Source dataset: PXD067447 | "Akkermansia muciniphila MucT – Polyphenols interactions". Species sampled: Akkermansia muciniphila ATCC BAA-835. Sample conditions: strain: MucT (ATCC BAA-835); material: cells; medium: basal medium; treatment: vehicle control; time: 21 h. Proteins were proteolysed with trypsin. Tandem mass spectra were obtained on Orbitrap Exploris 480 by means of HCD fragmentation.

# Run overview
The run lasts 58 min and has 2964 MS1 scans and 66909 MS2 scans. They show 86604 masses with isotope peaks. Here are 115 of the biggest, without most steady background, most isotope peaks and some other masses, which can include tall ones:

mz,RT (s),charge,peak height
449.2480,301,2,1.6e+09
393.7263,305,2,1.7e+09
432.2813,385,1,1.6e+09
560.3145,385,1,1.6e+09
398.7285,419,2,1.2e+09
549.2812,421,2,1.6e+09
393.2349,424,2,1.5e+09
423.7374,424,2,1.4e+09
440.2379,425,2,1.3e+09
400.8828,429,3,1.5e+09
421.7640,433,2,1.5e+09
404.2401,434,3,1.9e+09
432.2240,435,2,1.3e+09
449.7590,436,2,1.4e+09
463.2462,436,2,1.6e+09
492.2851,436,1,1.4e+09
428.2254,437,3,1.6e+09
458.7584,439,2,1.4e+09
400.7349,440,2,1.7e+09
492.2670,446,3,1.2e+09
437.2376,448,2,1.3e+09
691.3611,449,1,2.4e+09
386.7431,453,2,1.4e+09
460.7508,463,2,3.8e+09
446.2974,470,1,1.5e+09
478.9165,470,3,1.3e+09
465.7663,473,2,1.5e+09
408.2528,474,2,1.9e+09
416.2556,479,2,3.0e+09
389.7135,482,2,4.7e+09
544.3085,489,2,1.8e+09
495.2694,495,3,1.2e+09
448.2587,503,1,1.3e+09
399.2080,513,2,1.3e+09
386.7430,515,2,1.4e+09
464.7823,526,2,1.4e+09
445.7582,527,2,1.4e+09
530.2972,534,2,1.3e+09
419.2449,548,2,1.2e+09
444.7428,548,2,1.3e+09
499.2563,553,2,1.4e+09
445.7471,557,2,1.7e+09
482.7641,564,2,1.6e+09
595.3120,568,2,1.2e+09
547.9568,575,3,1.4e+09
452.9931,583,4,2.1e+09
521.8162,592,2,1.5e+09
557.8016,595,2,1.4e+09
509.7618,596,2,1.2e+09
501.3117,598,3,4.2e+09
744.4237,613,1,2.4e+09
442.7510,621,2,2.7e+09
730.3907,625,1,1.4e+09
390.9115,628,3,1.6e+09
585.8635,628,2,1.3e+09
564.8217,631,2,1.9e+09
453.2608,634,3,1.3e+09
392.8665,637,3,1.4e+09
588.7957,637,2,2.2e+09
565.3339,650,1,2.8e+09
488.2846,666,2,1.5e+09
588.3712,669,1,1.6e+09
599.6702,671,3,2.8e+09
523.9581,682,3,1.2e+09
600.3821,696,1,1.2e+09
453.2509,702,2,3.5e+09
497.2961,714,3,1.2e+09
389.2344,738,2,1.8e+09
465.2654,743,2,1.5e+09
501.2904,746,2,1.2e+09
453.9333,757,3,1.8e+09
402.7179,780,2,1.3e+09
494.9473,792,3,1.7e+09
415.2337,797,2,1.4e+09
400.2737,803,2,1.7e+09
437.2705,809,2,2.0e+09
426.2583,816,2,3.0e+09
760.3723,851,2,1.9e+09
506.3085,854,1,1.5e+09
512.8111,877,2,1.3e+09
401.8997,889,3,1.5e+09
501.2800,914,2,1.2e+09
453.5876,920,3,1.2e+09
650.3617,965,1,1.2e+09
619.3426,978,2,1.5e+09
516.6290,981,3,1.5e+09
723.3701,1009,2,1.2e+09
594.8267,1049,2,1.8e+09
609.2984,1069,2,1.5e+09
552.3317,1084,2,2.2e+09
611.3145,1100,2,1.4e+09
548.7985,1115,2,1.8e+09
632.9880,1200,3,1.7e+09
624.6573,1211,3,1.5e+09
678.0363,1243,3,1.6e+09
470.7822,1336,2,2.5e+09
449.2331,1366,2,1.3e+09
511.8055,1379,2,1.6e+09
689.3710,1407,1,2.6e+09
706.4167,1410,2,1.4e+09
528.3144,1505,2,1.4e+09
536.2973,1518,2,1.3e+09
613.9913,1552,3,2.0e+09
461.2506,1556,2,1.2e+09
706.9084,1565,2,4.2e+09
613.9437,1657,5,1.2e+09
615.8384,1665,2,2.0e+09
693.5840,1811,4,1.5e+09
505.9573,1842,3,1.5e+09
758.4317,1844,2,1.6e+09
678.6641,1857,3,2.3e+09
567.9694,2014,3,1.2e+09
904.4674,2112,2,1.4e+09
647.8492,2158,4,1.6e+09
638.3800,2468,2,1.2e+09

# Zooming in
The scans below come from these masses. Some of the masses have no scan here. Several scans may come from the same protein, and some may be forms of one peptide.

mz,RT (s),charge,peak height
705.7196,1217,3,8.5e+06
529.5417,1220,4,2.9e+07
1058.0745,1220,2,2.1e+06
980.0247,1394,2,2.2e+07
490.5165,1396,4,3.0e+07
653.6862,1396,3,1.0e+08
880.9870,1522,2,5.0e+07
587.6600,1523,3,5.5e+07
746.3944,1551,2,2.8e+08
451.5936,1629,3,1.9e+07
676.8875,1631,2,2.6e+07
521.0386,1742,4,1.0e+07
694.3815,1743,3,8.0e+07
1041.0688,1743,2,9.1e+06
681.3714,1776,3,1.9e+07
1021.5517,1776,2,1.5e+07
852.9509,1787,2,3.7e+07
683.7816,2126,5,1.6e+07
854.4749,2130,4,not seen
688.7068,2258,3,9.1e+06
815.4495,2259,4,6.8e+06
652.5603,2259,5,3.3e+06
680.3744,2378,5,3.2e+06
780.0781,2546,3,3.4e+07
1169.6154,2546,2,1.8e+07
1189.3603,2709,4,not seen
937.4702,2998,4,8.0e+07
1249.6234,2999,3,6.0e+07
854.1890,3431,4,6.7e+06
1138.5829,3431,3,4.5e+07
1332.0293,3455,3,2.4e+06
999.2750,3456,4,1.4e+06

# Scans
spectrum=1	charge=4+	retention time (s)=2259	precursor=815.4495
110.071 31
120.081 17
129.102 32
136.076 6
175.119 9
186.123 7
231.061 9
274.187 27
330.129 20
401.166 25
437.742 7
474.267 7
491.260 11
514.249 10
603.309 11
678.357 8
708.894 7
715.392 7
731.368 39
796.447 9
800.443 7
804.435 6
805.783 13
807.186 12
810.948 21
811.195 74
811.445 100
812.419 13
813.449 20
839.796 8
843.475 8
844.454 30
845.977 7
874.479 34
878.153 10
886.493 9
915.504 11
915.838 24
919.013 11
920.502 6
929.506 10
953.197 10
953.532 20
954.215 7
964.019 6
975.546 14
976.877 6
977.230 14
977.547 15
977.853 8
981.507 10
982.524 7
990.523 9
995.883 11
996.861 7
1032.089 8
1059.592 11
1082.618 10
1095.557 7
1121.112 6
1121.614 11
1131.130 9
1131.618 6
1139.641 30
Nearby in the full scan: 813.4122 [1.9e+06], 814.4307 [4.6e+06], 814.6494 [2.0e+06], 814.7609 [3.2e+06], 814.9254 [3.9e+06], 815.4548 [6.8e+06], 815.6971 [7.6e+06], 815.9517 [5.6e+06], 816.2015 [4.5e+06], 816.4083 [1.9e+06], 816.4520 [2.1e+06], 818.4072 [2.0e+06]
Shortlist:
1) QAIDRLDGLVPRQNIFILTNHLQEAEVR, 0.90
Peak annotations: 811.45 [parent-NH3++++ 13C], 811.20 [parent-NH3++++], 731.37 [y6], 110.07 [immonium H], 844.45 [y7], 1139.64 [b20++], 274.19 [y2], 810.95 [parent-H2O++++], 330.13 [int EAE], 120.08 [immonium F], 975.55 [b17++], 812.42 [b7], 805.78 [b21+++], 995.88 [b26+++], 491.26 [y8++], 603.31 [y5], 919.01 [b16++], 1082.62 [b19++], 981.51 [y8], 175.12 [y1], 1131.13 [b20-NH3++], 1032.09 [b18++], 843.48 [b22+++], 474.27 [y4], 1095.56 [y9], 982.52 [b9]

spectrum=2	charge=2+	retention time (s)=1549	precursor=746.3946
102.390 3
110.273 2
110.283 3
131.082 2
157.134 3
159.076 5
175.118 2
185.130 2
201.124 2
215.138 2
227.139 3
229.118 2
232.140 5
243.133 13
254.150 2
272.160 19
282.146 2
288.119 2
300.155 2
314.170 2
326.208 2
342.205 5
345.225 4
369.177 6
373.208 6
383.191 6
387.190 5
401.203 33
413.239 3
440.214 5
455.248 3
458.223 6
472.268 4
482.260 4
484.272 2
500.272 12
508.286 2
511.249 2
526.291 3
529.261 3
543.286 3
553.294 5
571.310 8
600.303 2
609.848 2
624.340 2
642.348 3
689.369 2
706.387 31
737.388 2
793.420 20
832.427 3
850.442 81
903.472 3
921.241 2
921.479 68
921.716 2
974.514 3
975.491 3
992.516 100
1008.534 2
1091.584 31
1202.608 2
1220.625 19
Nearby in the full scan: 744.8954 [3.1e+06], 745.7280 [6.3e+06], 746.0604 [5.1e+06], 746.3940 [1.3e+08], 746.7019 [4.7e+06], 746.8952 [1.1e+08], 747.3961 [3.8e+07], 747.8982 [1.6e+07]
Shortlist:
1) SAIEVAAGSPTYLGR, 0.99
Peak annotations: 992.52 [y10], 850.44 [y8], 921.48 [y9], 401.20 [b4], 1091.58 [y11], 706.39 [y6], 793.42 [y7], 272.16 [b3], 1220.63 [y12], 243.13 [int IE], 500.27 [b5], 571.31 [b6], 383.19 [b4-H2O], 373.21 [a4], 159.08 [b2], 232.14 [y2], 553.29 [b6-H2O], 345.23 [y3], 482.26 [b5-H2O], 832.43 [y8-H2O], 974.51 [y10-H2O], 157.13 [int AI-CO], 413.24 [int AIEV], 975.49 [y10-NH3], 642.35 [b7], 903.47 [y9-H2O], 300.16 [int EVA], 282.15 [int EVA-H2O], 185.13 [int AI], 201.12 [int EV-CO], 131.08 [a2], 254.15 [b3-H2O], 314.17 [int AIE], 1202.61 [y12-H2O], 215.14 [int IE-CO], 175.12 [y1], 508.29 [y4], 229.12 [int EV], 624.34 [b7-H2O], 737.39 [parent-H2O++]

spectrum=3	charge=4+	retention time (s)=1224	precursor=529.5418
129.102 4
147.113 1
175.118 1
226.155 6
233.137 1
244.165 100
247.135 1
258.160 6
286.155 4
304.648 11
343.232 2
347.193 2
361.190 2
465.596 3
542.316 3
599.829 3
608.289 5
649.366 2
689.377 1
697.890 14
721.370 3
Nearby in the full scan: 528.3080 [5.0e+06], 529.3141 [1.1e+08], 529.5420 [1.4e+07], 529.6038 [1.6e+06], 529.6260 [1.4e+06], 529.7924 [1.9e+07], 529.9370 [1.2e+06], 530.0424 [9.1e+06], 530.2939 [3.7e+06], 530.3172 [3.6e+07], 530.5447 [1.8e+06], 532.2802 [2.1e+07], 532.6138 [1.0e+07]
Shortlist: no peptide assigned

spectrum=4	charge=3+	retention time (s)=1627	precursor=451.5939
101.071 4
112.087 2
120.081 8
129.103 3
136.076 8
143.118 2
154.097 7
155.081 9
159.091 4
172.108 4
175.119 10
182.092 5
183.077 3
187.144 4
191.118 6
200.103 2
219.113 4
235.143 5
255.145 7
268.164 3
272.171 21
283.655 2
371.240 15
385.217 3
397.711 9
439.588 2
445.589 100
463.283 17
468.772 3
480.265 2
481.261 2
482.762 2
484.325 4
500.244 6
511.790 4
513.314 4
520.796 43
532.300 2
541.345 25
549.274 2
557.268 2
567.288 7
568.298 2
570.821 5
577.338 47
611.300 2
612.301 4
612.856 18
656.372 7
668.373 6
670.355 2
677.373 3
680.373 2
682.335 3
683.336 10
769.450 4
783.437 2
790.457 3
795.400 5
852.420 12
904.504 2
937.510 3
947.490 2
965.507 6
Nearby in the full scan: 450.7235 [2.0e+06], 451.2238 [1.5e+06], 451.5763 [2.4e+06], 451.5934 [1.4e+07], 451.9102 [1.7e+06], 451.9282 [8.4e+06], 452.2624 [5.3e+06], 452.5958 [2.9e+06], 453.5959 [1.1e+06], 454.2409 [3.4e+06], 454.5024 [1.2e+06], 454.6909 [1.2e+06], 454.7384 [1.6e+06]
Shortlist:
1) QAIDRLDGLVPR, 0.99
Peak annotations: 445.59 [parent-H2O+++], 577.34 [y10++], 520.80 [y9++], 541.35 [y5], 272.17 [y2], 612.86 [y11++], 463.28 [y8++], 371.24 [y3], 852.42 [b8-NH3], 175.12 [y1], 397.71 [b7-H2O++], 656.37 [y6], 567.29 [b5-NH3], 255.15 [y2-NH3], 500.24 [int DRLD], 965.51 [b9-NH3], 182.09 [b2-H2O], 795.40 [b7-NH3], 511.79 [y9-H2O++], 769.45 [y7], 484.33 [y4], 101.07 [a1], 172.11 [a2], 183.08 [b2-NH3], 385.22 [int IDR], 482.76 [b9-H2O++], 532.30 [b10-H2O++], 200.10 [b2], 283.66 [b5-H2O++], 112.09 [immonium R-NH3], 680.37 [b6-NH3]

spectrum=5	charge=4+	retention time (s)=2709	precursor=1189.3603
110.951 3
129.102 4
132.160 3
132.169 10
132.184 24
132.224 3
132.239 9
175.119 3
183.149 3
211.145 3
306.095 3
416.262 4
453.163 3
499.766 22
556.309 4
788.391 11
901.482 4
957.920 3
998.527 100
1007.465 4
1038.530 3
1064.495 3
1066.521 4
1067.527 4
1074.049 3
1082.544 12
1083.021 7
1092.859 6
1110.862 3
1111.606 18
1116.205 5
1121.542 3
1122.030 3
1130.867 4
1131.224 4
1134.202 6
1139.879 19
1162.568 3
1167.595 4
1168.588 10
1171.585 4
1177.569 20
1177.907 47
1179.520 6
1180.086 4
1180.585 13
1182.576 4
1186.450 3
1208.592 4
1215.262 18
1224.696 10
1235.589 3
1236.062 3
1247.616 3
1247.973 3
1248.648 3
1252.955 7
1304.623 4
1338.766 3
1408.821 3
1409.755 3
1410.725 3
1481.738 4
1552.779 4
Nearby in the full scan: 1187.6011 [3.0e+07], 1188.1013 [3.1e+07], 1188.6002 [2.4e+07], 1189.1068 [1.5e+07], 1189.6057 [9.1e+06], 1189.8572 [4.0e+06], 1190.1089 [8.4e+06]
Shortlist: not identified

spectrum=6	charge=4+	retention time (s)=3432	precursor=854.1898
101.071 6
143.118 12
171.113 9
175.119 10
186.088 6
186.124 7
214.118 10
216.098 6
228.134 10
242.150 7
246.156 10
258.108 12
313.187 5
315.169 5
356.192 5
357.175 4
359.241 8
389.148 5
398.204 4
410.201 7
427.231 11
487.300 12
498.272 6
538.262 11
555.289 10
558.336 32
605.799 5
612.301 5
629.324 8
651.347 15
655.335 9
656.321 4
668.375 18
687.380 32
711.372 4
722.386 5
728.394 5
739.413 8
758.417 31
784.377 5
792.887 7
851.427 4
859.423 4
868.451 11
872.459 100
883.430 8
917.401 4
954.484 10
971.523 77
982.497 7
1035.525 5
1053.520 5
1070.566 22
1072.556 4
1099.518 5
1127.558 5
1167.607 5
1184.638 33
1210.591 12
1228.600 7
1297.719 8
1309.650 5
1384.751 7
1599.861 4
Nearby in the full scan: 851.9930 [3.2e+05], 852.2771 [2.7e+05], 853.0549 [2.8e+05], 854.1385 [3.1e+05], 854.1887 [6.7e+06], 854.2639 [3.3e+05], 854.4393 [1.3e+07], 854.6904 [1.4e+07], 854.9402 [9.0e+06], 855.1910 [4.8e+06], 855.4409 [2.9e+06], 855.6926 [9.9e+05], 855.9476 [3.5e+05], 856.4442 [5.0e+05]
Shortlist:
1) GIANAQIAECVGTVQEMVNTSINVVNAEAQLAR, 0.99
Peak annotations: 872.46 [y8], 971.52 [y9], 1184.64 [y11], 687.38 [y6], 558.34 [y5], 758.42 [y7], 668.38 [b7], 651.35 [b7-NH3], 143.12 [a2], 1210.59 [b13-H2O], 258.11 [int QE], 487.30 [y4], 538.26 [b6-NH3], 427.23 [b5], 868.45 [b9], 246.16 [y2], 214.12 [int VN], 175.12 [y1], 555.29 [b6], 228.13 [int VQ], 171.11 [b2], 359.24 [y3], 1297.72 [y12], 739.41 [b8], 1228.60 [b13], 1384.75 [y13], 186.12 [int VN-CO], 410.20 [b5-NH3], 242.15 [b3], 186.09 [int AN], 101.07 [immonium Q], 216.10 [int NT], 356.19 [b4], 1127.56 [b12], 389.15 [int QEM], 1167.61 [y11-NH3], 722.39 [b8-NH3], 315.17 [int VNT], 1035.53 [y19-NH3++], 1309.65 [b14-H2O], 313.19 [int AQI], 851.43 [b9-NH3], 1599.86 [y15], 357.18 [int VQE]

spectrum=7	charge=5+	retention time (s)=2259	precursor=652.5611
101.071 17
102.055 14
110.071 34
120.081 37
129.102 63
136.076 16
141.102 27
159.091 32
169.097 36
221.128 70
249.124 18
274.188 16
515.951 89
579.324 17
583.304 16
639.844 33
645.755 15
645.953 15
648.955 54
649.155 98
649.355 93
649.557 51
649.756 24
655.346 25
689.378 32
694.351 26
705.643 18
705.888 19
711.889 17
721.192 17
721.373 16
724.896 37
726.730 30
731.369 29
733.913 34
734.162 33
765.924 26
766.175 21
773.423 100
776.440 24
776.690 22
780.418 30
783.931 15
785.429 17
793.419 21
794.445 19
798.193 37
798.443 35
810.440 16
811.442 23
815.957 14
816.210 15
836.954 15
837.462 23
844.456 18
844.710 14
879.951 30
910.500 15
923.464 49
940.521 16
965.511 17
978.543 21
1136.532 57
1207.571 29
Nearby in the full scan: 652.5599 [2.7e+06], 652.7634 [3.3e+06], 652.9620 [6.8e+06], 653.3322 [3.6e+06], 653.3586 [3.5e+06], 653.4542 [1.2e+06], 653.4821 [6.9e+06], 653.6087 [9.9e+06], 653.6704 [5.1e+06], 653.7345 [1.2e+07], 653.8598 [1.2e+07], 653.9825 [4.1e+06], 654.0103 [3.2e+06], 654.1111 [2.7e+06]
Same neutral mass as scan 1, in a different charge state and at about the same time. Shared peaks include that scan's y2, y6 and y7.
Shortlist:
1) QAIDRLDGLVPRQNIFILTNHLQEAEVR, 0.90
Peak annotations: 649.16 [parent-NH3^5], 649.36 [parent-NH3^5 13C], 648.96 [parent-H2O^5], 649.56 [parent-NH3^5 13C2], 120.08 [immonium F], 110.07 [immonium H], 726.73 [y18+++], 780.42 [b14-NH3++], 731.37 [y6], 655.35 [y11++], 649.76 [parent-NH3^5 13C3], 837.46 [b15-NH3++ 13C], 844.46 [y7], 101.07 [a1], 711.89 [y12++], 785.43 [y13++], 965.51 [b9-NH3], 274.19 [y2], 836.95 [b15-NH3++], 910.50 [b16-NH3++], 102.06 [immonium E]

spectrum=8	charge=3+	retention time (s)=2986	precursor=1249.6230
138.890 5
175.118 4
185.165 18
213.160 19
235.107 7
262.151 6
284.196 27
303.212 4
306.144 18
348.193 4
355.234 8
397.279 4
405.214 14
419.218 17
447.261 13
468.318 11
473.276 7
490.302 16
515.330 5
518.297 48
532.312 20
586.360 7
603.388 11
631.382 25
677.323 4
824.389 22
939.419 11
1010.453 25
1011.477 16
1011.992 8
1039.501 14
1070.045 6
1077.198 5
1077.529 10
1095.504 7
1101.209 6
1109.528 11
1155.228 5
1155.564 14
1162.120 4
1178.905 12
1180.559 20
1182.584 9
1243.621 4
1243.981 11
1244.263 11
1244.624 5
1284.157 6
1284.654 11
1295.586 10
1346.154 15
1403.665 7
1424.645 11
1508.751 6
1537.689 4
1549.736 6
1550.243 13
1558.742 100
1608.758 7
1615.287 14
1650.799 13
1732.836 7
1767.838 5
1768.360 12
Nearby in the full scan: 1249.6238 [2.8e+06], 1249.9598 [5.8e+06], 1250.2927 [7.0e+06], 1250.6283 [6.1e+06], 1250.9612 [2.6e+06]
Shortlist:
1) LVAYALPNVDATRPEDLGKDAIEDAVADFTANESR, 0.99
Peak annotations: 1558.74 [y29++], 518.30 [b5], 284.20 [b3], 1010.45 [y9], 631.38 [b6], 824.39 [y7], 1180.56 [y11], 213.16 [b2], 185.17 [a2], 306.14 [int AYA], 490.30 [a5], 1011.48 [y19++], 1346.15 [y25++], 1155.56 [y32+++ 13C], 1615.29 [y30++], 405.21 [int VAYA], 1550.24 [y29-NH3++], 447.26 [b4], 1650.80 [y31++], 1178.91 [y33+++], 1424.65 [y13], 939.42 [y8], 603.39 [a6], 1109.53 [y10], 1284.65 [b24++ 13C], 1295.59 [y12], 235.11 [int AY], 1608.76 [y15], 1403.67 [y26++], 262.15 [y2], 1549.74 [y29-H2O++], 1284.16 [b24++], 1070.05 [b20++], 1155.23 [y32+++], 1767.84 [y33++], 1243.62 [parent-H2O+++], 348.19 [int YAL], 677.32 [y6], 175.12 [y1], 1162.12 [b22++]

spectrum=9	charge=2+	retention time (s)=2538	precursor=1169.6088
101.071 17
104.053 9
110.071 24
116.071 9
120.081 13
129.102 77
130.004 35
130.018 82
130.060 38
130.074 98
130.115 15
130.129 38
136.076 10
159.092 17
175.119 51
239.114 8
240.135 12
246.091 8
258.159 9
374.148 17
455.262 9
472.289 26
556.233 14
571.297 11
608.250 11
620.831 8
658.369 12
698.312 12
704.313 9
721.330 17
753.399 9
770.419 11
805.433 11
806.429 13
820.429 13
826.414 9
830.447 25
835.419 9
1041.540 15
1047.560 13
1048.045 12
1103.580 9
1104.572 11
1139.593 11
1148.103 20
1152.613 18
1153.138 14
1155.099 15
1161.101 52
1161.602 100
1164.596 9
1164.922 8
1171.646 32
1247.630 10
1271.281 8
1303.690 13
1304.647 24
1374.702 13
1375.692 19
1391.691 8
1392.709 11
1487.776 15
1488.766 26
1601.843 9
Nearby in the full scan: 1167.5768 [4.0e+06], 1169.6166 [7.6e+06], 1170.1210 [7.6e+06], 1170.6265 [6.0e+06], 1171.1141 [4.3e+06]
Shortlist:
1) MNQYALILAGGSGTRFWPLSR, 0.90
Peak annotations: 1161.60 [parent-NH3++ 13C], 1161.10 [parent-NH3++], 175.12 [y1], 472.29 [y4], 374.15 [b3], 159.09 [immonium W], 721.33 [b6], 101.07 [immonium Q], 1487.78 [y14-NH3], 1374.70 [y13-NH3], 120.08 [immonium F], 658.37 [y5], 805.43 [y6], 608.25 [b5], 136.08 [immonium Y], 455.26 [y4-NH3], 104.05 [immonium M], 704.31 [b6-NH3], 246.09 [b2]

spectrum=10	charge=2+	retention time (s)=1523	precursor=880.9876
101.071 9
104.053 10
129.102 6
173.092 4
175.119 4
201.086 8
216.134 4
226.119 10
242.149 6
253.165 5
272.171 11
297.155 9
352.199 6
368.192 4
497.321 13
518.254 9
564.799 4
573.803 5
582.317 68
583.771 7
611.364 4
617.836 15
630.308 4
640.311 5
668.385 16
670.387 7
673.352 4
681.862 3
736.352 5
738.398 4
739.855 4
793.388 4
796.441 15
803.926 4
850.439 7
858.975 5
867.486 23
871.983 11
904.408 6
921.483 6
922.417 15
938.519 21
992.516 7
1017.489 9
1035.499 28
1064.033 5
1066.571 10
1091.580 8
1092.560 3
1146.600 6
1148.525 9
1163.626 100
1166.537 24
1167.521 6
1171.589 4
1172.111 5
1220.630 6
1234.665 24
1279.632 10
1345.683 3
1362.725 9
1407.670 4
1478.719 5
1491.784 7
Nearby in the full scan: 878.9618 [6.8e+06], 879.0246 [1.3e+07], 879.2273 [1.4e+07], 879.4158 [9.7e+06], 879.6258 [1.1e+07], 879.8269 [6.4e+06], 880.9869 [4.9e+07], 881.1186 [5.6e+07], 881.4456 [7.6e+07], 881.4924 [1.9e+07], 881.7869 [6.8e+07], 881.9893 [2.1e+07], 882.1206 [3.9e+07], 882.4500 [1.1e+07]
Compared with scan 2, this peptide measures about 269.19 Da heavier. Recurring here: scan 2's y1, y8, y9, y10, y11 and y12. Shifted by that mass: that scan's b4 to 670.39 (b6 here).
Shortlist:
1) IRSAIEVAAGSPTYLGR, 0.90
Peak annotations: 871.98 [parent-H2O++], 1091.58 [y11], 992.52 [y10], 670.39 [b6], 1491.78 [y15], 850.44 [y8], 921.48 [y9], 1220.63 [y12], 253.17 [b2-NH3], 175.12 [y1]
Probably co-isolated: EAVSKDYEIMLQAPQAAQGNPKPR (3+, m/z 881.12): 201.09 [b2], 272.17 [y2], 497.32 [y4], 611.36 [y5], 630.31 [b6], 668.39 [y6], 796.44 [y7], 922.42 [b8], 938.52 [y9], 1035.50 [b9], 1066.57 [y10], 1163.63 [y11], 1166.54 [b10], 1234.67 [y12], 1279.63 [b11], 1362.73 [y13], 1478.72 [b13]

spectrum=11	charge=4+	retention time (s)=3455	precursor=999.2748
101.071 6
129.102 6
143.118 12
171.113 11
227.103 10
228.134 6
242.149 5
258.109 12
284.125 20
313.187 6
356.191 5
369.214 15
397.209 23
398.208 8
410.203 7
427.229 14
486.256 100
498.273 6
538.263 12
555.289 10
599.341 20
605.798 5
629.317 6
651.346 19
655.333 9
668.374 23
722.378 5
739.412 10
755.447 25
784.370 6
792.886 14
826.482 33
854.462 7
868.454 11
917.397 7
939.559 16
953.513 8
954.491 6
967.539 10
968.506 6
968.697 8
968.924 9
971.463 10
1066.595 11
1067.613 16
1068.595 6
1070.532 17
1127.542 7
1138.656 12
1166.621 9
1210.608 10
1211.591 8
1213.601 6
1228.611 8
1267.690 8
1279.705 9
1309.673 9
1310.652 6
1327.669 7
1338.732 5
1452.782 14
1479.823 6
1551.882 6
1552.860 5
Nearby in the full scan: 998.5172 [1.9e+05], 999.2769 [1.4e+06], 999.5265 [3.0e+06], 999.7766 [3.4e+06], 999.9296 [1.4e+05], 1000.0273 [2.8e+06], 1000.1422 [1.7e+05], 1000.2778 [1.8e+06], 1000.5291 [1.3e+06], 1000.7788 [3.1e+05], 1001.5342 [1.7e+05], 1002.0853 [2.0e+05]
Compared with scan 6, this peptide measures about 580.34 Da heavier. The peaks in common include that scan's b4, b5, b6, b7, b8, b9, b12 and b13. Moved by the same mass: that scan's y1 to 755.45 (y7 here), y2 to 826.48 (y8 here), y5 to 1138.66 (y11 here), y7 to 1338.73 (y13 here), y8 to 1452.78 (y14 here).
Shortlist:
1) GIANAQIAECVGTVQEMVNTSINVVNAEAQLARIPEGLA, 0.90
Peak annotations: 486.26 [y5], 826.48 [y8], 755.45 [y7], 668.37 [b7], 397.21 [int IPEG], 284.13 [int PEG], 599.34 [y6], 651.35 [b7-NH3], 1070.53 [b11], 939.56 [y9], 1067.61 [y10], 369.21 [y7-H2O++], 427.23 [b5], 1452.78 [y14], 538.26 [b6-NH3], 258.11 [int QE], 1138.66 [y11], 143.12 [a2], 868.45 [b9], 171.11 [b2], 555.29 [b6], 971.46 [b10], 739.41 [b8], 227.10 [int PE], 1309.67 [b14-H2O], 1267.69 [y12], 1228.61 [b13], 1327.67 [b14], 410.20 [b5-NH3], 1127.54 [b12], 1310.65 [b14-NH3], 101.07 [immonium Q], 228.13 [int VQ], 313.19 [int AQI], 722.38 [b8-NH3], 242.15 [b3], 356.19 [b4], 1338.73 [y13]

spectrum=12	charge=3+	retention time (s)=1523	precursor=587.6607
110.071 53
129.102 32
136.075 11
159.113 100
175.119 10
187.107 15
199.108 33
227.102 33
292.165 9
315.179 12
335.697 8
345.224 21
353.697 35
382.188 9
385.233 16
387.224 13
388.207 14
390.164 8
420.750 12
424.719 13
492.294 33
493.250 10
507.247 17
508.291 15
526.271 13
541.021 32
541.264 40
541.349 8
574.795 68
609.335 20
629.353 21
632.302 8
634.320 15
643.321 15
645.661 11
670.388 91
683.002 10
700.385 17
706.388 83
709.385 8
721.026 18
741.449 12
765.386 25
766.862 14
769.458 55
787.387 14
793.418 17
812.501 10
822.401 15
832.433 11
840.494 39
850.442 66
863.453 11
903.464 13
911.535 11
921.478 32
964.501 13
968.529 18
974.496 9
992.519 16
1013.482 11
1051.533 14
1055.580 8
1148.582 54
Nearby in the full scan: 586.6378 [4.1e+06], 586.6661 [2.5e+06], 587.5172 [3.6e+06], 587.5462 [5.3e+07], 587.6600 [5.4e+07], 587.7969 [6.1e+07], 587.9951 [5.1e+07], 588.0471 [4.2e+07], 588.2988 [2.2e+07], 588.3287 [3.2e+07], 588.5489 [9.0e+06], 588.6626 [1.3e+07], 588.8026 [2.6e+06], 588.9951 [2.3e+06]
Same neutral mass as scan 10, at another charge and at about the same time. Recurring here: that scan's b6, y1, y8, y9 and y10.
Shortlist:
1) IRSAIEVAAGSPTYLGR, 0.99
Peak annotations: 670.39 [b6], 706.39 [y6], 850.44 [y8], 769.46 [b7], 840.49 [b8], 353.70 [y6++], 199.11 [int PT], 921.48 [y9], 345.22 [y3], 609.34 [y5], 793.42 [y7], 385.23 [b7++], 992.52 [y10], 508.29 [y4], 388.21 [y7-H2O++], 903.46 [y9-H2O], 315.18 [int RSA], 420.75 [b8++], 832.43 [y8-H2O], 136.08 [immonium Y], 911.54 [b9], 175.12 [y1], 812.50 [a8], 974.50 [y10-H2O], 1055.58 [b11], 335.70 [b6++], 541.35 [b5]

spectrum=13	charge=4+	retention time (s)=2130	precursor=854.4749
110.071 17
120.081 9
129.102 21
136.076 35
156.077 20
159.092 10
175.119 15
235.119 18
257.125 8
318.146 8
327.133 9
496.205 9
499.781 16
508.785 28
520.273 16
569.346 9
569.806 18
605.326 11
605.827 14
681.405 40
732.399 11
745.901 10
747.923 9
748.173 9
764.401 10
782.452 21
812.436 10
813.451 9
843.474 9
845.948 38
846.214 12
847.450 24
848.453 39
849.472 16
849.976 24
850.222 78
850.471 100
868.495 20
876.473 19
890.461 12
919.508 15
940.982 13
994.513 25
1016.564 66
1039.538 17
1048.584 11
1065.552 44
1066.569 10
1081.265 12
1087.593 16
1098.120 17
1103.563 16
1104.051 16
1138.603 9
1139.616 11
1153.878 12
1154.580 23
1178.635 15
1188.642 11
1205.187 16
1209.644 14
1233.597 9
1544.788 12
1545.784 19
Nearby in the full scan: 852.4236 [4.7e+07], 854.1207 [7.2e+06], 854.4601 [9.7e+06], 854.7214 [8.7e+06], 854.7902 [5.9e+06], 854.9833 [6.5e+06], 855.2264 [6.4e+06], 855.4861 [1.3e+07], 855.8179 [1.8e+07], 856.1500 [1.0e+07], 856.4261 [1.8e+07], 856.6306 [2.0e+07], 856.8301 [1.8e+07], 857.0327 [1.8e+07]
Compared with scan 1, this peptide measures about 156.10 Da heavier. Shared peaks include that scan's b7, b20++, b22+++ and y1.
Shortlist:
1) QAIDRLDGLVPRQNIFILTNHLQEAEVRR, 0.60
2) something else, 0.40
Peak annotations: 850.47 [parent-NH3++++ 13C], 850.22 [parent-NH3++++], 849.98 [parent-H2O++++], 868.50 [y22+++], 110.07 [immonium H], 849.47 [y21+++], 1178.64 [b11], 175.12 [y1], 1139.62 [b20++], 812.44 [b7], 120.08 [immonium F], 843.47 [b22+++]

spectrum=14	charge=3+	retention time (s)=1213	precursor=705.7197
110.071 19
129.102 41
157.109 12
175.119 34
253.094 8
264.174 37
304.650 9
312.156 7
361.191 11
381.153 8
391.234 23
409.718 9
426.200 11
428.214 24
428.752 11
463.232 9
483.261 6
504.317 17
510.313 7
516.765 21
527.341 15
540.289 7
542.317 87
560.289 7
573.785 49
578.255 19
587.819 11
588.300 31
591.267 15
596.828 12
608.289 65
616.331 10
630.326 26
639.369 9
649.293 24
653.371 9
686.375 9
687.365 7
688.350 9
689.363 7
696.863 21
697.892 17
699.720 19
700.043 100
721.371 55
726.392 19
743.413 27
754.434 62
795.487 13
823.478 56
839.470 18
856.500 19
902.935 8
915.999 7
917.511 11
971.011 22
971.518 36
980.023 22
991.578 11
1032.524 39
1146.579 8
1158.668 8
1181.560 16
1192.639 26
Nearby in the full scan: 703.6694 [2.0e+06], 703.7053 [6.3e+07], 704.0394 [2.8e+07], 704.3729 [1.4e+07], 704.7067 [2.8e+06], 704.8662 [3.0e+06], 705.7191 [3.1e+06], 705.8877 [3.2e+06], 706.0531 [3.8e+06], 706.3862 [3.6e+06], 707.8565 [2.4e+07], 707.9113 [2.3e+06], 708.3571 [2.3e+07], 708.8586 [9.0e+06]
Shortlist:
1) RQAHDIPVDNIISEPVRR, 0.99
Peak annotations: 700.04 [parent-NH3+++], 542.32 [y9++], 608.29 [b5], 754.43 [y13++], 721.37 [b6], 573.79 [b10++], 1032.52 [b9], 264.17 [y4++], 971.52 [y17-NH3++], 175.12 [y1], 743.41 [y6], 630.33 [b11++], 980.02 [y17++], 971.01 [b17++], 516.77 [b9++], 110.07 [immonium H], 856.50 [y7], 726.39 [y6-NH3], 699.72 [parent-H2O+++], 839.47 [y7-NH3], 697.89 [y12++], 527.34 [y4], 591.27 [b5-NH3], 157.11 [y1-H2O], 426.20 [int PVDN], 428.75 [y7++], 361.19 [b6++], 304.65 [b5++], 409.72 [b7++], 463.23 [int HDIP], 253.09 [int HD], 916.00 [y16++], 510.31 [y4-NH3], 312.16 [int PVD]

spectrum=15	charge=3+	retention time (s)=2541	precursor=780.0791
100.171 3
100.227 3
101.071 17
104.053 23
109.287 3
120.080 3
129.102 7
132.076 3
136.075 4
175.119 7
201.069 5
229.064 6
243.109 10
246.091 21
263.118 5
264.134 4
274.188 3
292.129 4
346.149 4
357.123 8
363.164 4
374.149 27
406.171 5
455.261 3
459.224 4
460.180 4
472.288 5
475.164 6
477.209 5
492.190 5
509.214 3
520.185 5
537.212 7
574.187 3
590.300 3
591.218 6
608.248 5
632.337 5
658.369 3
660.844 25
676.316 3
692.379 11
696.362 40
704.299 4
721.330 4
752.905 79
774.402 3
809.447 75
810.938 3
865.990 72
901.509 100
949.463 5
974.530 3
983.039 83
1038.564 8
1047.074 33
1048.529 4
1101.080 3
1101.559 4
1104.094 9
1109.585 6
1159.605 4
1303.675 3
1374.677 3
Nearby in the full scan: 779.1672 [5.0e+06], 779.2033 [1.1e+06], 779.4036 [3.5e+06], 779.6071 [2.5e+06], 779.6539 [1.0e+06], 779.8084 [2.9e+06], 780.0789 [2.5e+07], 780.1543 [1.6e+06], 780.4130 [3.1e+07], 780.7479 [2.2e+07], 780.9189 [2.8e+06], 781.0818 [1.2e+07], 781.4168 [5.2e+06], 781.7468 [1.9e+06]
Same neutral mass as scan 9, at another charge and at about the same time. The peaks in common include that scan's b2, b3, b5, b6, y1, y4 and y5.
Shortlist:
1) MNQYALILAGGSGTRFWPLSR, 0.99
Peak annotations: 901.51 [y17++], 983.04 [y18++], 752.91 [y14++], 809.45 [y15++], 865.99 [y16++], 696.36 [y13++], 1047.07 [y19++], 374.15 [b3], 660.84 [y12++], 104.05 [immonium M], 246.09 [b2], 101.07 [immonium Q], 243.11 [int NQ], 1104.09 [y20++], 1038.56 [y19-NH3++], 357.12 [b3-NH3], 175.12 [y1], 537.21 [b4], 229.06 [b2-NH3], 591.22 [b5-NH3], 608.25 [b5], 472.29 [y4], 632.34 [y11++], 477.21 [int NQYA], 520.19 [b4-NH3], 406.17 [int NQY], 136.08 [immonium Y], 721.33 [b6], 264.13 [int QY-CO], 363.16 [int QYA], 292.13 [int QY], 120.08 [immonium F], 455.26 [y4-NH3], 774.40 [parent-NH3+++], 509.21 [a4], 658.37 [y5], 974.53 [y18-NH3++]

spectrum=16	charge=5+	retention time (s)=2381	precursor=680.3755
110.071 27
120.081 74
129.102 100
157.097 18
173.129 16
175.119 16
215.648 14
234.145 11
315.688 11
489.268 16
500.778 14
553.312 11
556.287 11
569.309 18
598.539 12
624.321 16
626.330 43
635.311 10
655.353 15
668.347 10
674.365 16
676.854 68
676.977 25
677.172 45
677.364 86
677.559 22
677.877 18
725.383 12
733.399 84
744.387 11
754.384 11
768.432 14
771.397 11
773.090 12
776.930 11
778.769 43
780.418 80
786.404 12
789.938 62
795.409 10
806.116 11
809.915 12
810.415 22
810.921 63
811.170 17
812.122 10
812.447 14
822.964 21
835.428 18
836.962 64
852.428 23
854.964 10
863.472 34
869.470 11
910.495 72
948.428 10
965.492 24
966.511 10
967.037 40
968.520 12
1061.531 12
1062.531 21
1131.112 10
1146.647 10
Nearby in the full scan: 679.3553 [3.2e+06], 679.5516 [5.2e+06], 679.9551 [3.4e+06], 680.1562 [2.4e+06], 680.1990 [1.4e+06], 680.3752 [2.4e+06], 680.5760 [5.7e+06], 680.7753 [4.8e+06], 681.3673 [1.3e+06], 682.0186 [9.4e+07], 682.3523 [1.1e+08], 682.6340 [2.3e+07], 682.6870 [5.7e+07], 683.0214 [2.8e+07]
Shortlist:
1) (pyro)-QAIDRLDGLVPRQNIFILTNHLQEAEVRR, 0.99
Peak annotations: 733.40 [y12++], 780.42 [b14++], 120.08 [immonium F], 910.50 [b16++], 676.85 [y11++], 836.96 [b15++], 789.94 [y13++], 626.33 [y10++], 778.77 [y19+++], 967.04 [b17++], 863.47 [y14++], 110.07 [immonium H], 676.98 [parent-NH3^5], 852.43 [b8], 569.31 [y9++], 175.12 [y1], 489.27 [y12+++], 215.65 [y3++], 500.78 [y8++], 968.52 [y16-NH3++], 315.69 [y5++], 869.47 [y7-H2O], 668.35 [y11-NH3++], 795.41 [b7], 1131.11 [b20++], 854.96 [y14-NH3++]

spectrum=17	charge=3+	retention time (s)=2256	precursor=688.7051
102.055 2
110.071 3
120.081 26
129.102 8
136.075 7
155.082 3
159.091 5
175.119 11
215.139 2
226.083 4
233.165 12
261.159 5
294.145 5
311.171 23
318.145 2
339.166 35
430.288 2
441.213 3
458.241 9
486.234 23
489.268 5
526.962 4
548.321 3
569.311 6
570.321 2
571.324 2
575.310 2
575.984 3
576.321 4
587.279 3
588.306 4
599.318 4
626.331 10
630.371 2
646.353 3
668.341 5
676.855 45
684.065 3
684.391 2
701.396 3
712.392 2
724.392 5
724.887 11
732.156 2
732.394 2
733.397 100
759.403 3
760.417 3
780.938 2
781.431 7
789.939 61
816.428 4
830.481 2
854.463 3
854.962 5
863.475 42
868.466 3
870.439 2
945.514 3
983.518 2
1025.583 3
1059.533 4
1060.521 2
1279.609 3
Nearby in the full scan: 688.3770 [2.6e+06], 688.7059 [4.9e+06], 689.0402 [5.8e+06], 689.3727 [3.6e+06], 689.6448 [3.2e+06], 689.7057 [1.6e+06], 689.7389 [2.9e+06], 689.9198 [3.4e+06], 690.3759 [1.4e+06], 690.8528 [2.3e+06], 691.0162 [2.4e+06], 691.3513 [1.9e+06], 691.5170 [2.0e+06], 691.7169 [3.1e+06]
Compared with scan 16, the neutral mass is about 1333.75 Da lighter. Shared peaks include scan 16's y1, y9++, y10++, y11++, y12++, y13++ and y14++.
Shortlist:
1) (pyro)-QNIFILTNHLQEAEVRR, 0.99
Peak annotations: 733.40 [y12++], 789.94 [y13++], 676.86 [y11++], 863.48 [y14++], 339.17 [b3], 120.08 [immonium F], 311.17 [a3], 486.23 [b4], 233.17 [int IF-CO], 175.12 [y1], 724.89 [y12-NH3++], 626.33 [y10++], 458.24 [a4], 781.43 [y13-NH3++], 569.31 [y9++], 668.34 [y11-NH3++], 854.96 [y14-NH3++], 261.16 [int IF], 724.39 [y12-H2O++], 576.32 [y14+++ 13C], 599.32 [b5], 226.08 [b2], 575.98 [y14+++], 110.07 [immonium H], 854.46 [y14-H2O++], 780.94 [y13-H2O++], 430.29 [y3], 630.37 [y5], 870.44 [y7-NH3], 215.14 [int LT], 102.06 [immonium E], 571.32 [a5], 983.52 [y8-NH3]

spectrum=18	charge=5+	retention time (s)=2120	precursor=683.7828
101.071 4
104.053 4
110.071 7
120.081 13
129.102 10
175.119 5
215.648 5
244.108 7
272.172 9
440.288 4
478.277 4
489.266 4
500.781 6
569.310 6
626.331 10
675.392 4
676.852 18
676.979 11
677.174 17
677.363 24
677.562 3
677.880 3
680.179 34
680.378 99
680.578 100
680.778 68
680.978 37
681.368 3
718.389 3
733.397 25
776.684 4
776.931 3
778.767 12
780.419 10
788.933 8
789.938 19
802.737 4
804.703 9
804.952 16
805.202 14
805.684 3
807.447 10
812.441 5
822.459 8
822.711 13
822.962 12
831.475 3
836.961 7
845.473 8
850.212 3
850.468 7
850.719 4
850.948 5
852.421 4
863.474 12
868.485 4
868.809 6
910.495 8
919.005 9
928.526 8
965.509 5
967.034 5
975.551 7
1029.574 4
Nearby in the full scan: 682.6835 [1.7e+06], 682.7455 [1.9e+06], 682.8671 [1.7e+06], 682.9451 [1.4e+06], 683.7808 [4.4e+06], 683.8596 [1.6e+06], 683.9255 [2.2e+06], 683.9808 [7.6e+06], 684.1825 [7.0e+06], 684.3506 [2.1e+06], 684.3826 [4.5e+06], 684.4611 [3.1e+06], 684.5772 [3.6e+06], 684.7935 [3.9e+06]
Relative to scan 16, this peptide measures about 17.04 Da heavier. Recurring here: scan 16's y9++, y10++, y11++, y12++, y12+++, y13++, y14++ and y19+++. Shifted by that mass, divided by the ion's charge: scan 16's b14++ to 788.93, b15++ to 845.47, b16++ to 919.01, b17++ to 975.55.
Shortlist:
1) QAIDRLDGLVPRQNIFILTNHLQEAEVRR, 0.90
Peak annotations: 680.58 [parent-NH3^5 13C], 680.38 [parent-NH3^5], 680.78 [parent-NH3^5 13C2], 680.98 [parent-NH3^5 13C3], 680.18 [parent-H2O^5], 733.40 [y12++], 789.94 [y13++], 676.85 [y11++], 120.08 [immonium F], 863.47 [y14++], 778.77 [y19+++], 780.42 [b14-NH3++], 626.33 [y10++], 919.01 [b16++], 910.50 [b16-NH3++], 845.47 [b15++], 788.93 [b14++], 836.96 [b15-NH3++], 975.55 [b17++], 110.07 [immonium H], 569.31 [y9++], 500.78 [y8++], 215.65 [y3++], 175.12 [y1], 967.03 [b17-NH3++], 965.51 [b9-NH3], 852.42 [b8-NH3], 101.07 [a1], 489.27 [y12+++], 868.49 [y22+++]

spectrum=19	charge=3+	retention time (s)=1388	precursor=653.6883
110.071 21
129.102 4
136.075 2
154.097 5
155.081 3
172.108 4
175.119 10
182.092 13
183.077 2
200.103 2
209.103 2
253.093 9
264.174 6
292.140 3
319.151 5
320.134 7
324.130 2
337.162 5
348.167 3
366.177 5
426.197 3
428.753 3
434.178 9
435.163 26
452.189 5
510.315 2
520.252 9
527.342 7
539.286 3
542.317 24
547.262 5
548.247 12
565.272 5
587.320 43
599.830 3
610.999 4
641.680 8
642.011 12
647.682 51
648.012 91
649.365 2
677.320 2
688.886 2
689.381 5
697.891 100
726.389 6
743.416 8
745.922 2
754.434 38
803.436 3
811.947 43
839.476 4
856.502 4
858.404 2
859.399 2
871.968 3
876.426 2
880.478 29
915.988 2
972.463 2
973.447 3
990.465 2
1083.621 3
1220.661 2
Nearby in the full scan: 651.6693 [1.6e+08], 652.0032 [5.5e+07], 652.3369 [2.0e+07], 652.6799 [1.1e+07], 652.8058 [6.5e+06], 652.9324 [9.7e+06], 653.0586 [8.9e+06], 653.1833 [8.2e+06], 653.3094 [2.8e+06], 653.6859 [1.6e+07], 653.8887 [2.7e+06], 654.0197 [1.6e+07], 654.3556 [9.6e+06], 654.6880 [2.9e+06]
Compared with scan 14, this peptide measures about 156.09 Da lighter. Recurring here: that scan's y4++, y6, y7, y7++, y9++, y12++, y13++ and y16++. Shifted by that mass: scan 14's b5 to 452.19 (b4 here), b6 to 565.27 (b5 here), b9 to 876.43 (b8 here).
Shortlist:
1) QAHDIPVDNIISEPVRR, 0.99
Peak annotations: 697.89 [y12++], 648.01 [parent-NH3+++], 647.68 [parent-H2O+++], 587.32 [y15+++], 811.95 [y14++], 754.43 [y13++], 880.48 [y15++], 435.16 [b4-NH3], 542.32 [y9++], 110.07 [immonium H], 182.09 [b2-H2O], 548.25 [b5-NH3], 175.12 [y1], 253.09 [int HD], 434.18 [b4-H2O], 743.42 [y6], 320.13 [b3-NH3], 527.34 [y4], 726.39 [y6-NH3], 264.17 [y4++], 366.18 [int HDI], 565.27 [b5], 547.26 [b5-H2O], 689.38 [y12-NH3++], 337.16 [b3], 452.19 [b4], 319.15 [b3-H2O], 839.48 [y7-NH3], 172.11 [a2], 611.00 [y16+++], 856.50 [y7], 1083.62 [y9], 539.29 [int PVDNI], 871.97 [y15-NH3++], 803.44 [y14-NH3++], 599.83 [y10++], 426.20 [int PVDN], 428.75 [y7++], 876.43 [b8], 510.32 [y4-NH3], 649.37 [y11++], 990.47 [b9], 209.10 [int AH], 688.89 [y12-H2O++], 200.10 [b2], 324.13 [int AHD], 745.92 [y13-NH3++], 972.46 [b9-H2O], 859.40 [b8-NH3], 915.99 [y16++], 183.08 [b2-NH3], 858.40 [b8-H2O]

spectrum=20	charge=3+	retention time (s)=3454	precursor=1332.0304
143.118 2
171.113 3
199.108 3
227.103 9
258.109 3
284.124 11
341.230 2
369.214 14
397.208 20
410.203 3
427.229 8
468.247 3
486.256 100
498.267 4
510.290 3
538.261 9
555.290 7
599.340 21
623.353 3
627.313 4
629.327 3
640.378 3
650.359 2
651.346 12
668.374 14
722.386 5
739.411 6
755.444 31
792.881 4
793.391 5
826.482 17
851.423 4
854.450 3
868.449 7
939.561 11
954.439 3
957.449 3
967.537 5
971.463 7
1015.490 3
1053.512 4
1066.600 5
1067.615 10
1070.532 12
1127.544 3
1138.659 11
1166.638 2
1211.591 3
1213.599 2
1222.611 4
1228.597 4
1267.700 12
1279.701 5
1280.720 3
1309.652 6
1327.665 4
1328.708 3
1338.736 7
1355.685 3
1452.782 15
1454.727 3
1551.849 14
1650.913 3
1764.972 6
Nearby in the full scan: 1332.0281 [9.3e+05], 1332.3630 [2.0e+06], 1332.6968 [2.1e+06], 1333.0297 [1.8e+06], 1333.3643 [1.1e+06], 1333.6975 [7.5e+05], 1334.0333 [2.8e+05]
The same neutral mass as scan 11, at another charge and at about the same time. Shared peaks include that scan's y7, y8, y9, y10, y11, y12, y13 and y14.
Shortlist:
1) GIANAQIAECVGTVQEMVNTSINVVNAEAQLARIPEGLA, 0.90
Peak annotations: 486.26 [y5], 755.44 [y7], 599.34 [y6], 397.21 [int IPEG], 826.48 [y8], 1452.78 [y14], 668.37 [b7], 369.21 [y7-H2O++], 1551.85 [y15], 1070.53 [b11], 651.35 [b7-NH3], 1267.70 [y12], 939.56 [y9], 1138.66 [y11], 284.12 [int PEG], 1067.62 [y10], 538.26 [b6-NH3], 227.10 [int PE], 427.23 [b5], 555.29 [b6], 868.45 [b9], 1338.74 [y13], 971.46 [b10], 739.41 [b8], 1309.65 [b14-H2O], 1764.97 [y17], 722.39 [b8-NH3], 1228.60 [b13], 1053.51 [b11-NH3], 1327.67 [b14], 851.42 [b9-NH3], 954.44 [b10-NH3], 171.11 [b2], 410.20 [b5-NH3], 1127.54 [b12], 468.25 [y5-H2O], 640.38 [a7], 258.11 [int QE], 199.11 [int PE-CO], 1650.91 [y16], 143.12 [a2], 341.23 [int LAR], 650.36 [b7-H2O]

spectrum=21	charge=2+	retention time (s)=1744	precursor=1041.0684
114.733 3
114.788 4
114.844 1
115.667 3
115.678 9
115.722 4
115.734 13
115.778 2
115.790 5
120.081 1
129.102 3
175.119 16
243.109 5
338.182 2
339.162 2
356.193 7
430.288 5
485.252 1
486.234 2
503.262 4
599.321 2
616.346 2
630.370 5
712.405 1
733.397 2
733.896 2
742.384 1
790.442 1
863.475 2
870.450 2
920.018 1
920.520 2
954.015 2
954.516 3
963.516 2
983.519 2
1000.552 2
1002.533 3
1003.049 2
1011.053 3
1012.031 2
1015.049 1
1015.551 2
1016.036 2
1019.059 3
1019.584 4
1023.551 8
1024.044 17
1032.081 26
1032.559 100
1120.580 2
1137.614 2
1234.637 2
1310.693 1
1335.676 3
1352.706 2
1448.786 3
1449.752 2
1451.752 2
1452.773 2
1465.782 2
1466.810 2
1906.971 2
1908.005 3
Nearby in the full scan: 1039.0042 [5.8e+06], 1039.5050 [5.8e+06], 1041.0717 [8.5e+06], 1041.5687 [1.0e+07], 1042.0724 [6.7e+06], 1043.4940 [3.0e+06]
Relative to scan 17, the neutral mass is about 17.03 Da heavier. Shared peaks include that scan's y1, y3, y5, y12++ and y14++. Moved by the same mass: that scan's b2 to 243.11, b3 to 356.19, b4 to 503.26, b5 to 616.35.
Shortlist:
1) QNIFILTNHLQEAEVRR, 0.99
Peak annotations: 1032.56 [parent-NH3++], 175.12 [y1], 356.19 [b3], 243.11 [b2], 430.29 [y3], 630.37 [y5], 503.26 [b4], 1335.68 [y11-NH3], 954.52 [b16++ 13C], 616.35 [b5], 486.23 [b4-NH3], 1465.78 [y12], 983.52 [y8-NH3], 339.16 [b3-NH3], 920.52 [y15++ 13C], 599.32 [b5-NH3], 1234.64 [y10-NH3], 1451.75 [b12], 1137.61 [y9], 1120.58 [y9-NH3], 1352.71 [y11], 1000.55 [y8], 954.02 [b16++], 870.45 [y7-NH3], 863.48 [y14++], 733.90 [y12++ 13C], 733.40 [y12++], 338.18 [b3-H2O], 120.08 [immonium F], 742.38 [y6-NH3], 712.41 [b6-NH3], 920.02 [y15++], 485.25 [b4-H2O]

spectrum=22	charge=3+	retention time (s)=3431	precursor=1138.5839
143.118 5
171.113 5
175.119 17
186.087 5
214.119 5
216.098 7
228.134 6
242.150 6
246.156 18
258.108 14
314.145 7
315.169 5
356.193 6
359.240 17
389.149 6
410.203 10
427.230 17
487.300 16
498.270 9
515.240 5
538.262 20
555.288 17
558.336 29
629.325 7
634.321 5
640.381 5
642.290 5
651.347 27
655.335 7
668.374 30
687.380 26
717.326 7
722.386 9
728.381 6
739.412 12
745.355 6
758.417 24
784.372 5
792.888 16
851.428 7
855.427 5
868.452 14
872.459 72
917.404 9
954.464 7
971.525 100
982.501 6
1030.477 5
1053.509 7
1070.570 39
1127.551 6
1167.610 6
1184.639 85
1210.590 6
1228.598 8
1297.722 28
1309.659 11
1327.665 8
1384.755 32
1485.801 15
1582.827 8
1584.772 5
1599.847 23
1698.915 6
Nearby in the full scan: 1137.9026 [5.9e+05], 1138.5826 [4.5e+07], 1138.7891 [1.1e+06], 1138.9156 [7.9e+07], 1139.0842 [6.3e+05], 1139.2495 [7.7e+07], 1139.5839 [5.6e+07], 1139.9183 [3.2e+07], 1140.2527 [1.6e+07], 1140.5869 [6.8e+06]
The same neutral mass as scan 6, in a different charge state and at about the same time. The peaks in common include that scan's y6, y7, y8, y9, y11, y12, y13 and y15.
Shortlist:
1) GIANAQIAECVGTVQEMVNTSINVVNAEAQLAR, 0.99
Peak annotations: 971.53 [y9], 1184.64 [y11], 872.46 [y8], 1384.76 [y13], 668.37 [b7], 558.34 [y5], 1297.72 [y12], 651.35 [b7-NH3], 687.38 [y6], 758.42 [y7], 1599.85 [y15], 538.26 [b6-NH3], 246.16 [y2], 359.24 [y3], 175.12 [y1], 555.29 [b6], 427.23 [b5], 487.30 [y4], 1485.80 [y14], 868.45 [b9], 258.11 [int QE], 739.41 [b8], 1309.66 [b14-H2O], 410.20 [b5-NH3], 722.39 [b8-NH3], 1228.60 [b13], 1582.83 [y15-NH3], 1327.67 [b14], 314.15 [int NAQ], 851.43 [b9-NH3], 1053.51 [b11-NH3], 216.10 [int NT], 356.19 [b4], 1210.59 [b13-H2O], 1698.92 [y16], 1127.55 [b12], 1167.61 [y11-NH3], 228.13 [int VQ], 389.15 [int QEM], 242.15 [b3], 143.12 [a2], 214.12 [int VN], 1584.77 [b16], 171.11 [b2], 640.38 [a7], 186.09 [int AN], 315.17 [int VNT], 855.43 [y8-NH3]

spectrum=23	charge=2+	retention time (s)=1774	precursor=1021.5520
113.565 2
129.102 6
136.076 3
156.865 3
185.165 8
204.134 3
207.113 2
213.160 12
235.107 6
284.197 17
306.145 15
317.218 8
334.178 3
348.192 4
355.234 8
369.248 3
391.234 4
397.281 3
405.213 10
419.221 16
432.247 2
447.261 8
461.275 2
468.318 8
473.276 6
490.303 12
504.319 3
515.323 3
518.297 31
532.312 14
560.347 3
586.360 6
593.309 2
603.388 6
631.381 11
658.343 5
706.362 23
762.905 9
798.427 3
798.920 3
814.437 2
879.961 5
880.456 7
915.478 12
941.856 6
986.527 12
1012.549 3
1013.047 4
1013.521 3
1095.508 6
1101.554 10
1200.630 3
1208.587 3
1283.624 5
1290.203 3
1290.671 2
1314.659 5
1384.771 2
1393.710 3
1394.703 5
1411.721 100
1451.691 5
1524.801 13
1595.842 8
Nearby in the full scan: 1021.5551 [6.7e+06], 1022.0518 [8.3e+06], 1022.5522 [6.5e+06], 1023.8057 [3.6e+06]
Against scan 8, this peptide measures about 1704.76 Da lighter. The peaks in common include that scan's b2, b3, b4, b5 and b6. Shifted by that mass, divided by the ion's charge: scan 8's y29++ to 706.36 (y13++ here), y30++ to 762.91 (y14++ here), y31++ to 798.43 (y15++ here).
Shortlist:
1) LVAYALPNVDATRPEDLGK, 0.99
Peak annotations: 1411.72 [y13], 518.30 [b5], 706.36 [y13++], 284.20 [b3], 306.15 [int AYA], 1524.80 [y14], 213.16 [b2], 490.30 [a5], 986.53 [y9], 631.38 [b6], 405.21 [int VAYA], 1101.55 [y10], 762.91 [y14++], 447.26 [b4], 1595.84 [y15], 185.17 [a2], 317.22 [y3], 880.46 [y16++ 13C], 129.10 [y1-H2O], 235.11 [int AY], 603.39 [a6], 658.34 [y6], 879.96 [y16++], 1394.70 [y13-NH3], 1314.66 [y12], 348.19 [int YAL], 1013.05 [parent-H2O++ 13C], 204.13 [y2], 798.43 [y15++], 1393.71 [y13-H2O], 1012.55 [parent-H2O++], 1200.63 [y11], 334.18 [int VAY], 136.08 [immonium Y], 1384.77 [b13], 207.11 [int AY-CO], 814.44 [y7], 432.25 [y4]

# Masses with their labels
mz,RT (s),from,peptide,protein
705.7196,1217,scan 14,RQAHDIPVDNIISEPVRR,mannose-1-phosphate guanylyltransferase (B2URD2)
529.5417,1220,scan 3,unassigned,-
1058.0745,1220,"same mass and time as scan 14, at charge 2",RQAHDIPVDNIISEPVRR,mannose-1-phosphate guanylyltransferase (B2URD2)
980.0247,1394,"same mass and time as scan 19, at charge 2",QAHDIPVDNIISEPVRR,mannose-1-phosphate guanylyltransferase (B2URD2)
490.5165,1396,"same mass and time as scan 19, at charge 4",QAHDIPVDNIISEPVRR,mannose-1-phosphate guanylyltransferase (B2URD2)
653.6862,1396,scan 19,QAHDIPVDNIISEPVRR,mannose-1-phosphate guanylyltransferase (B2URD2)
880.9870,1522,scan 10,IRSAIEVAAGSPTYLGR,MotA/TolQ/ExbB proton channel (B2UP16)
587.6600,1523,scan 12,IRSAIEVAAGSPTYLGR,MotA/TolQ/ExbB proton channel (B2UP16)
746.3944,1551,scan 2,SAIEVAAGSPTYLGR,MotA/TolQ/ExbB proton channel (B2UP16)
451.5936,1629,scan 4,QAIDRLDGLVPR,mannose-1-phosphate guanylyltransferase (B2URD2)
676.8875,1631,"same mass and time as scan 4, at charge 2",QAIDRLDGLVPR,mannose-1-phosphate guanylyltransferase (B2URD2)
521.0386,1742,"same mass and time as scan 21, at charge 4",QNIFILTNHLQEAEVRR,mannose-1-phosphate guanylyltransferase (B2URD2)
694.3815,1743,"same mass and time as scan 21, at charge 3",QNIFILTNHLQEAEVRR,mannose-1-phosphate guanylyltransferase (B2URD2)
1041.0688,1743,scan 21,QNIFILTNHLQEAEVRR,mannose-1-phosphate guanylyltransferase (B2URD2)
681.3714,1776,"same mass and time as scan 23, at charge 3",LVAYALPNVDATRPEDLGK,MotA/TolQ/ExbB proton channel (B2UP16)
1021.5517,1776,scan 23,LVAYALPNVDATRPEDLGK,MotA/TolQ/ExbB proton channel (B2UP16)
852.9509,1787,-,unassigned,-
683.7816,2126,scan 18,QAIDRLDGLVPRQNIFILTNHLQEAEVRR,mannose-1-phosphate guanylyltransferase (B2URD2)
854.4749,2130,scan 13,QAIDRLDGLVPRQNIFILTNHLQEAEVRR (uncertain),"mannose-1-phosphate guanylyltransferase (B2URD2), if the peptide is right"
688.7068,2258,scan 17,(pyro)-QNIFILTNHLQEAEVRR,mannose-1-phosphate guanylyltransferase (B2URD2)
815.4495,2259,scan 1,QAIDRLDGLVPRQNIFILTNHLQEAEVR,mannose-1-phosphate guanylyltransferase (B2URD2)
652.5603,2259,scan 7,QAIDRLDGLVPRQNIFILTNHLQEAEVR,mannose-1-phosphate guanylyltransferase (B2URD2)
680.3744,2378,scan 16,(pyro)-QAIDRLDGLVPRQNIFILTNHLQEAEVRR,mannose-1-phosphate guanylyltransferase (B2URD2)
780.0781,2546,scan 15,MNQYALILAGGSGTRFWPLSR,mannose-1-phosphate guanylyltransferase (B2URD2)
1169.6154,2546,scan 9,MNQYALILAGGSGTRFWPLSR,mannose-1-phosphate guanylyltransferase (B2URD2)
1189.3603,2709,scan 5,unassigned,-
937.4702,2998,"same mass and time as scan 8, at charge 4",LVAYALPNVDATRPEDLGKDAIEDAVADFTANESR,MotA/TolQ/ExbB proton channel (B2UP16)
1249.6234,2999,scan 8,LVAYALPNVDATRPEDLGKDAIEDAVADFTANESR,MotA/TolQ/ExbB proton channel (B2UP16)
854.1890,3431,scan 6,GIANAQIAECVGTVQEMVNTSINVVNAEAQLAR,MotA/TolQ/ExbB proton channel (B2UP16)
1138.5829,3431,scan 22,GIANAQIAECVGTVQEMVNTSINVVNAEAQLAR,MotA/TolQ/ExbB proton channel (B2UP16)
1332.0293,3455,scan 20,GIANAQIAECVGTVQEMVNTSINVVNAEAQLARIPEGLA,MotA/TolQ/ExbB proton channel (B2UP16)
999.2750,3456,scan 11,GIANAQIAECVGTVQEMVNTSINVVNAEAQLARIPEGLA,MotA/TolQ/ExbB proton channel (B2UP16)

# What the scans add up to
- Scans 1, 4, 7, 9, 14, 15, 16, 17, 18, 19 and 21: 7 peptides of mannose-1-phosphate guanylyltransferase (Amuc_1192, B2URD2). These scans cover residues 1-21 and 40-85 of its 352 residues. Scan 13 may belong here too.
- Scans 2, 6, 8, 10, 11, 12, 20, 22 and 23: 6 peptides of MotA/TolQ/ExbB proton channel (Amuc_0548, B2UP16). These scans cover residues 98-149 and 225-263 of its 263 residues.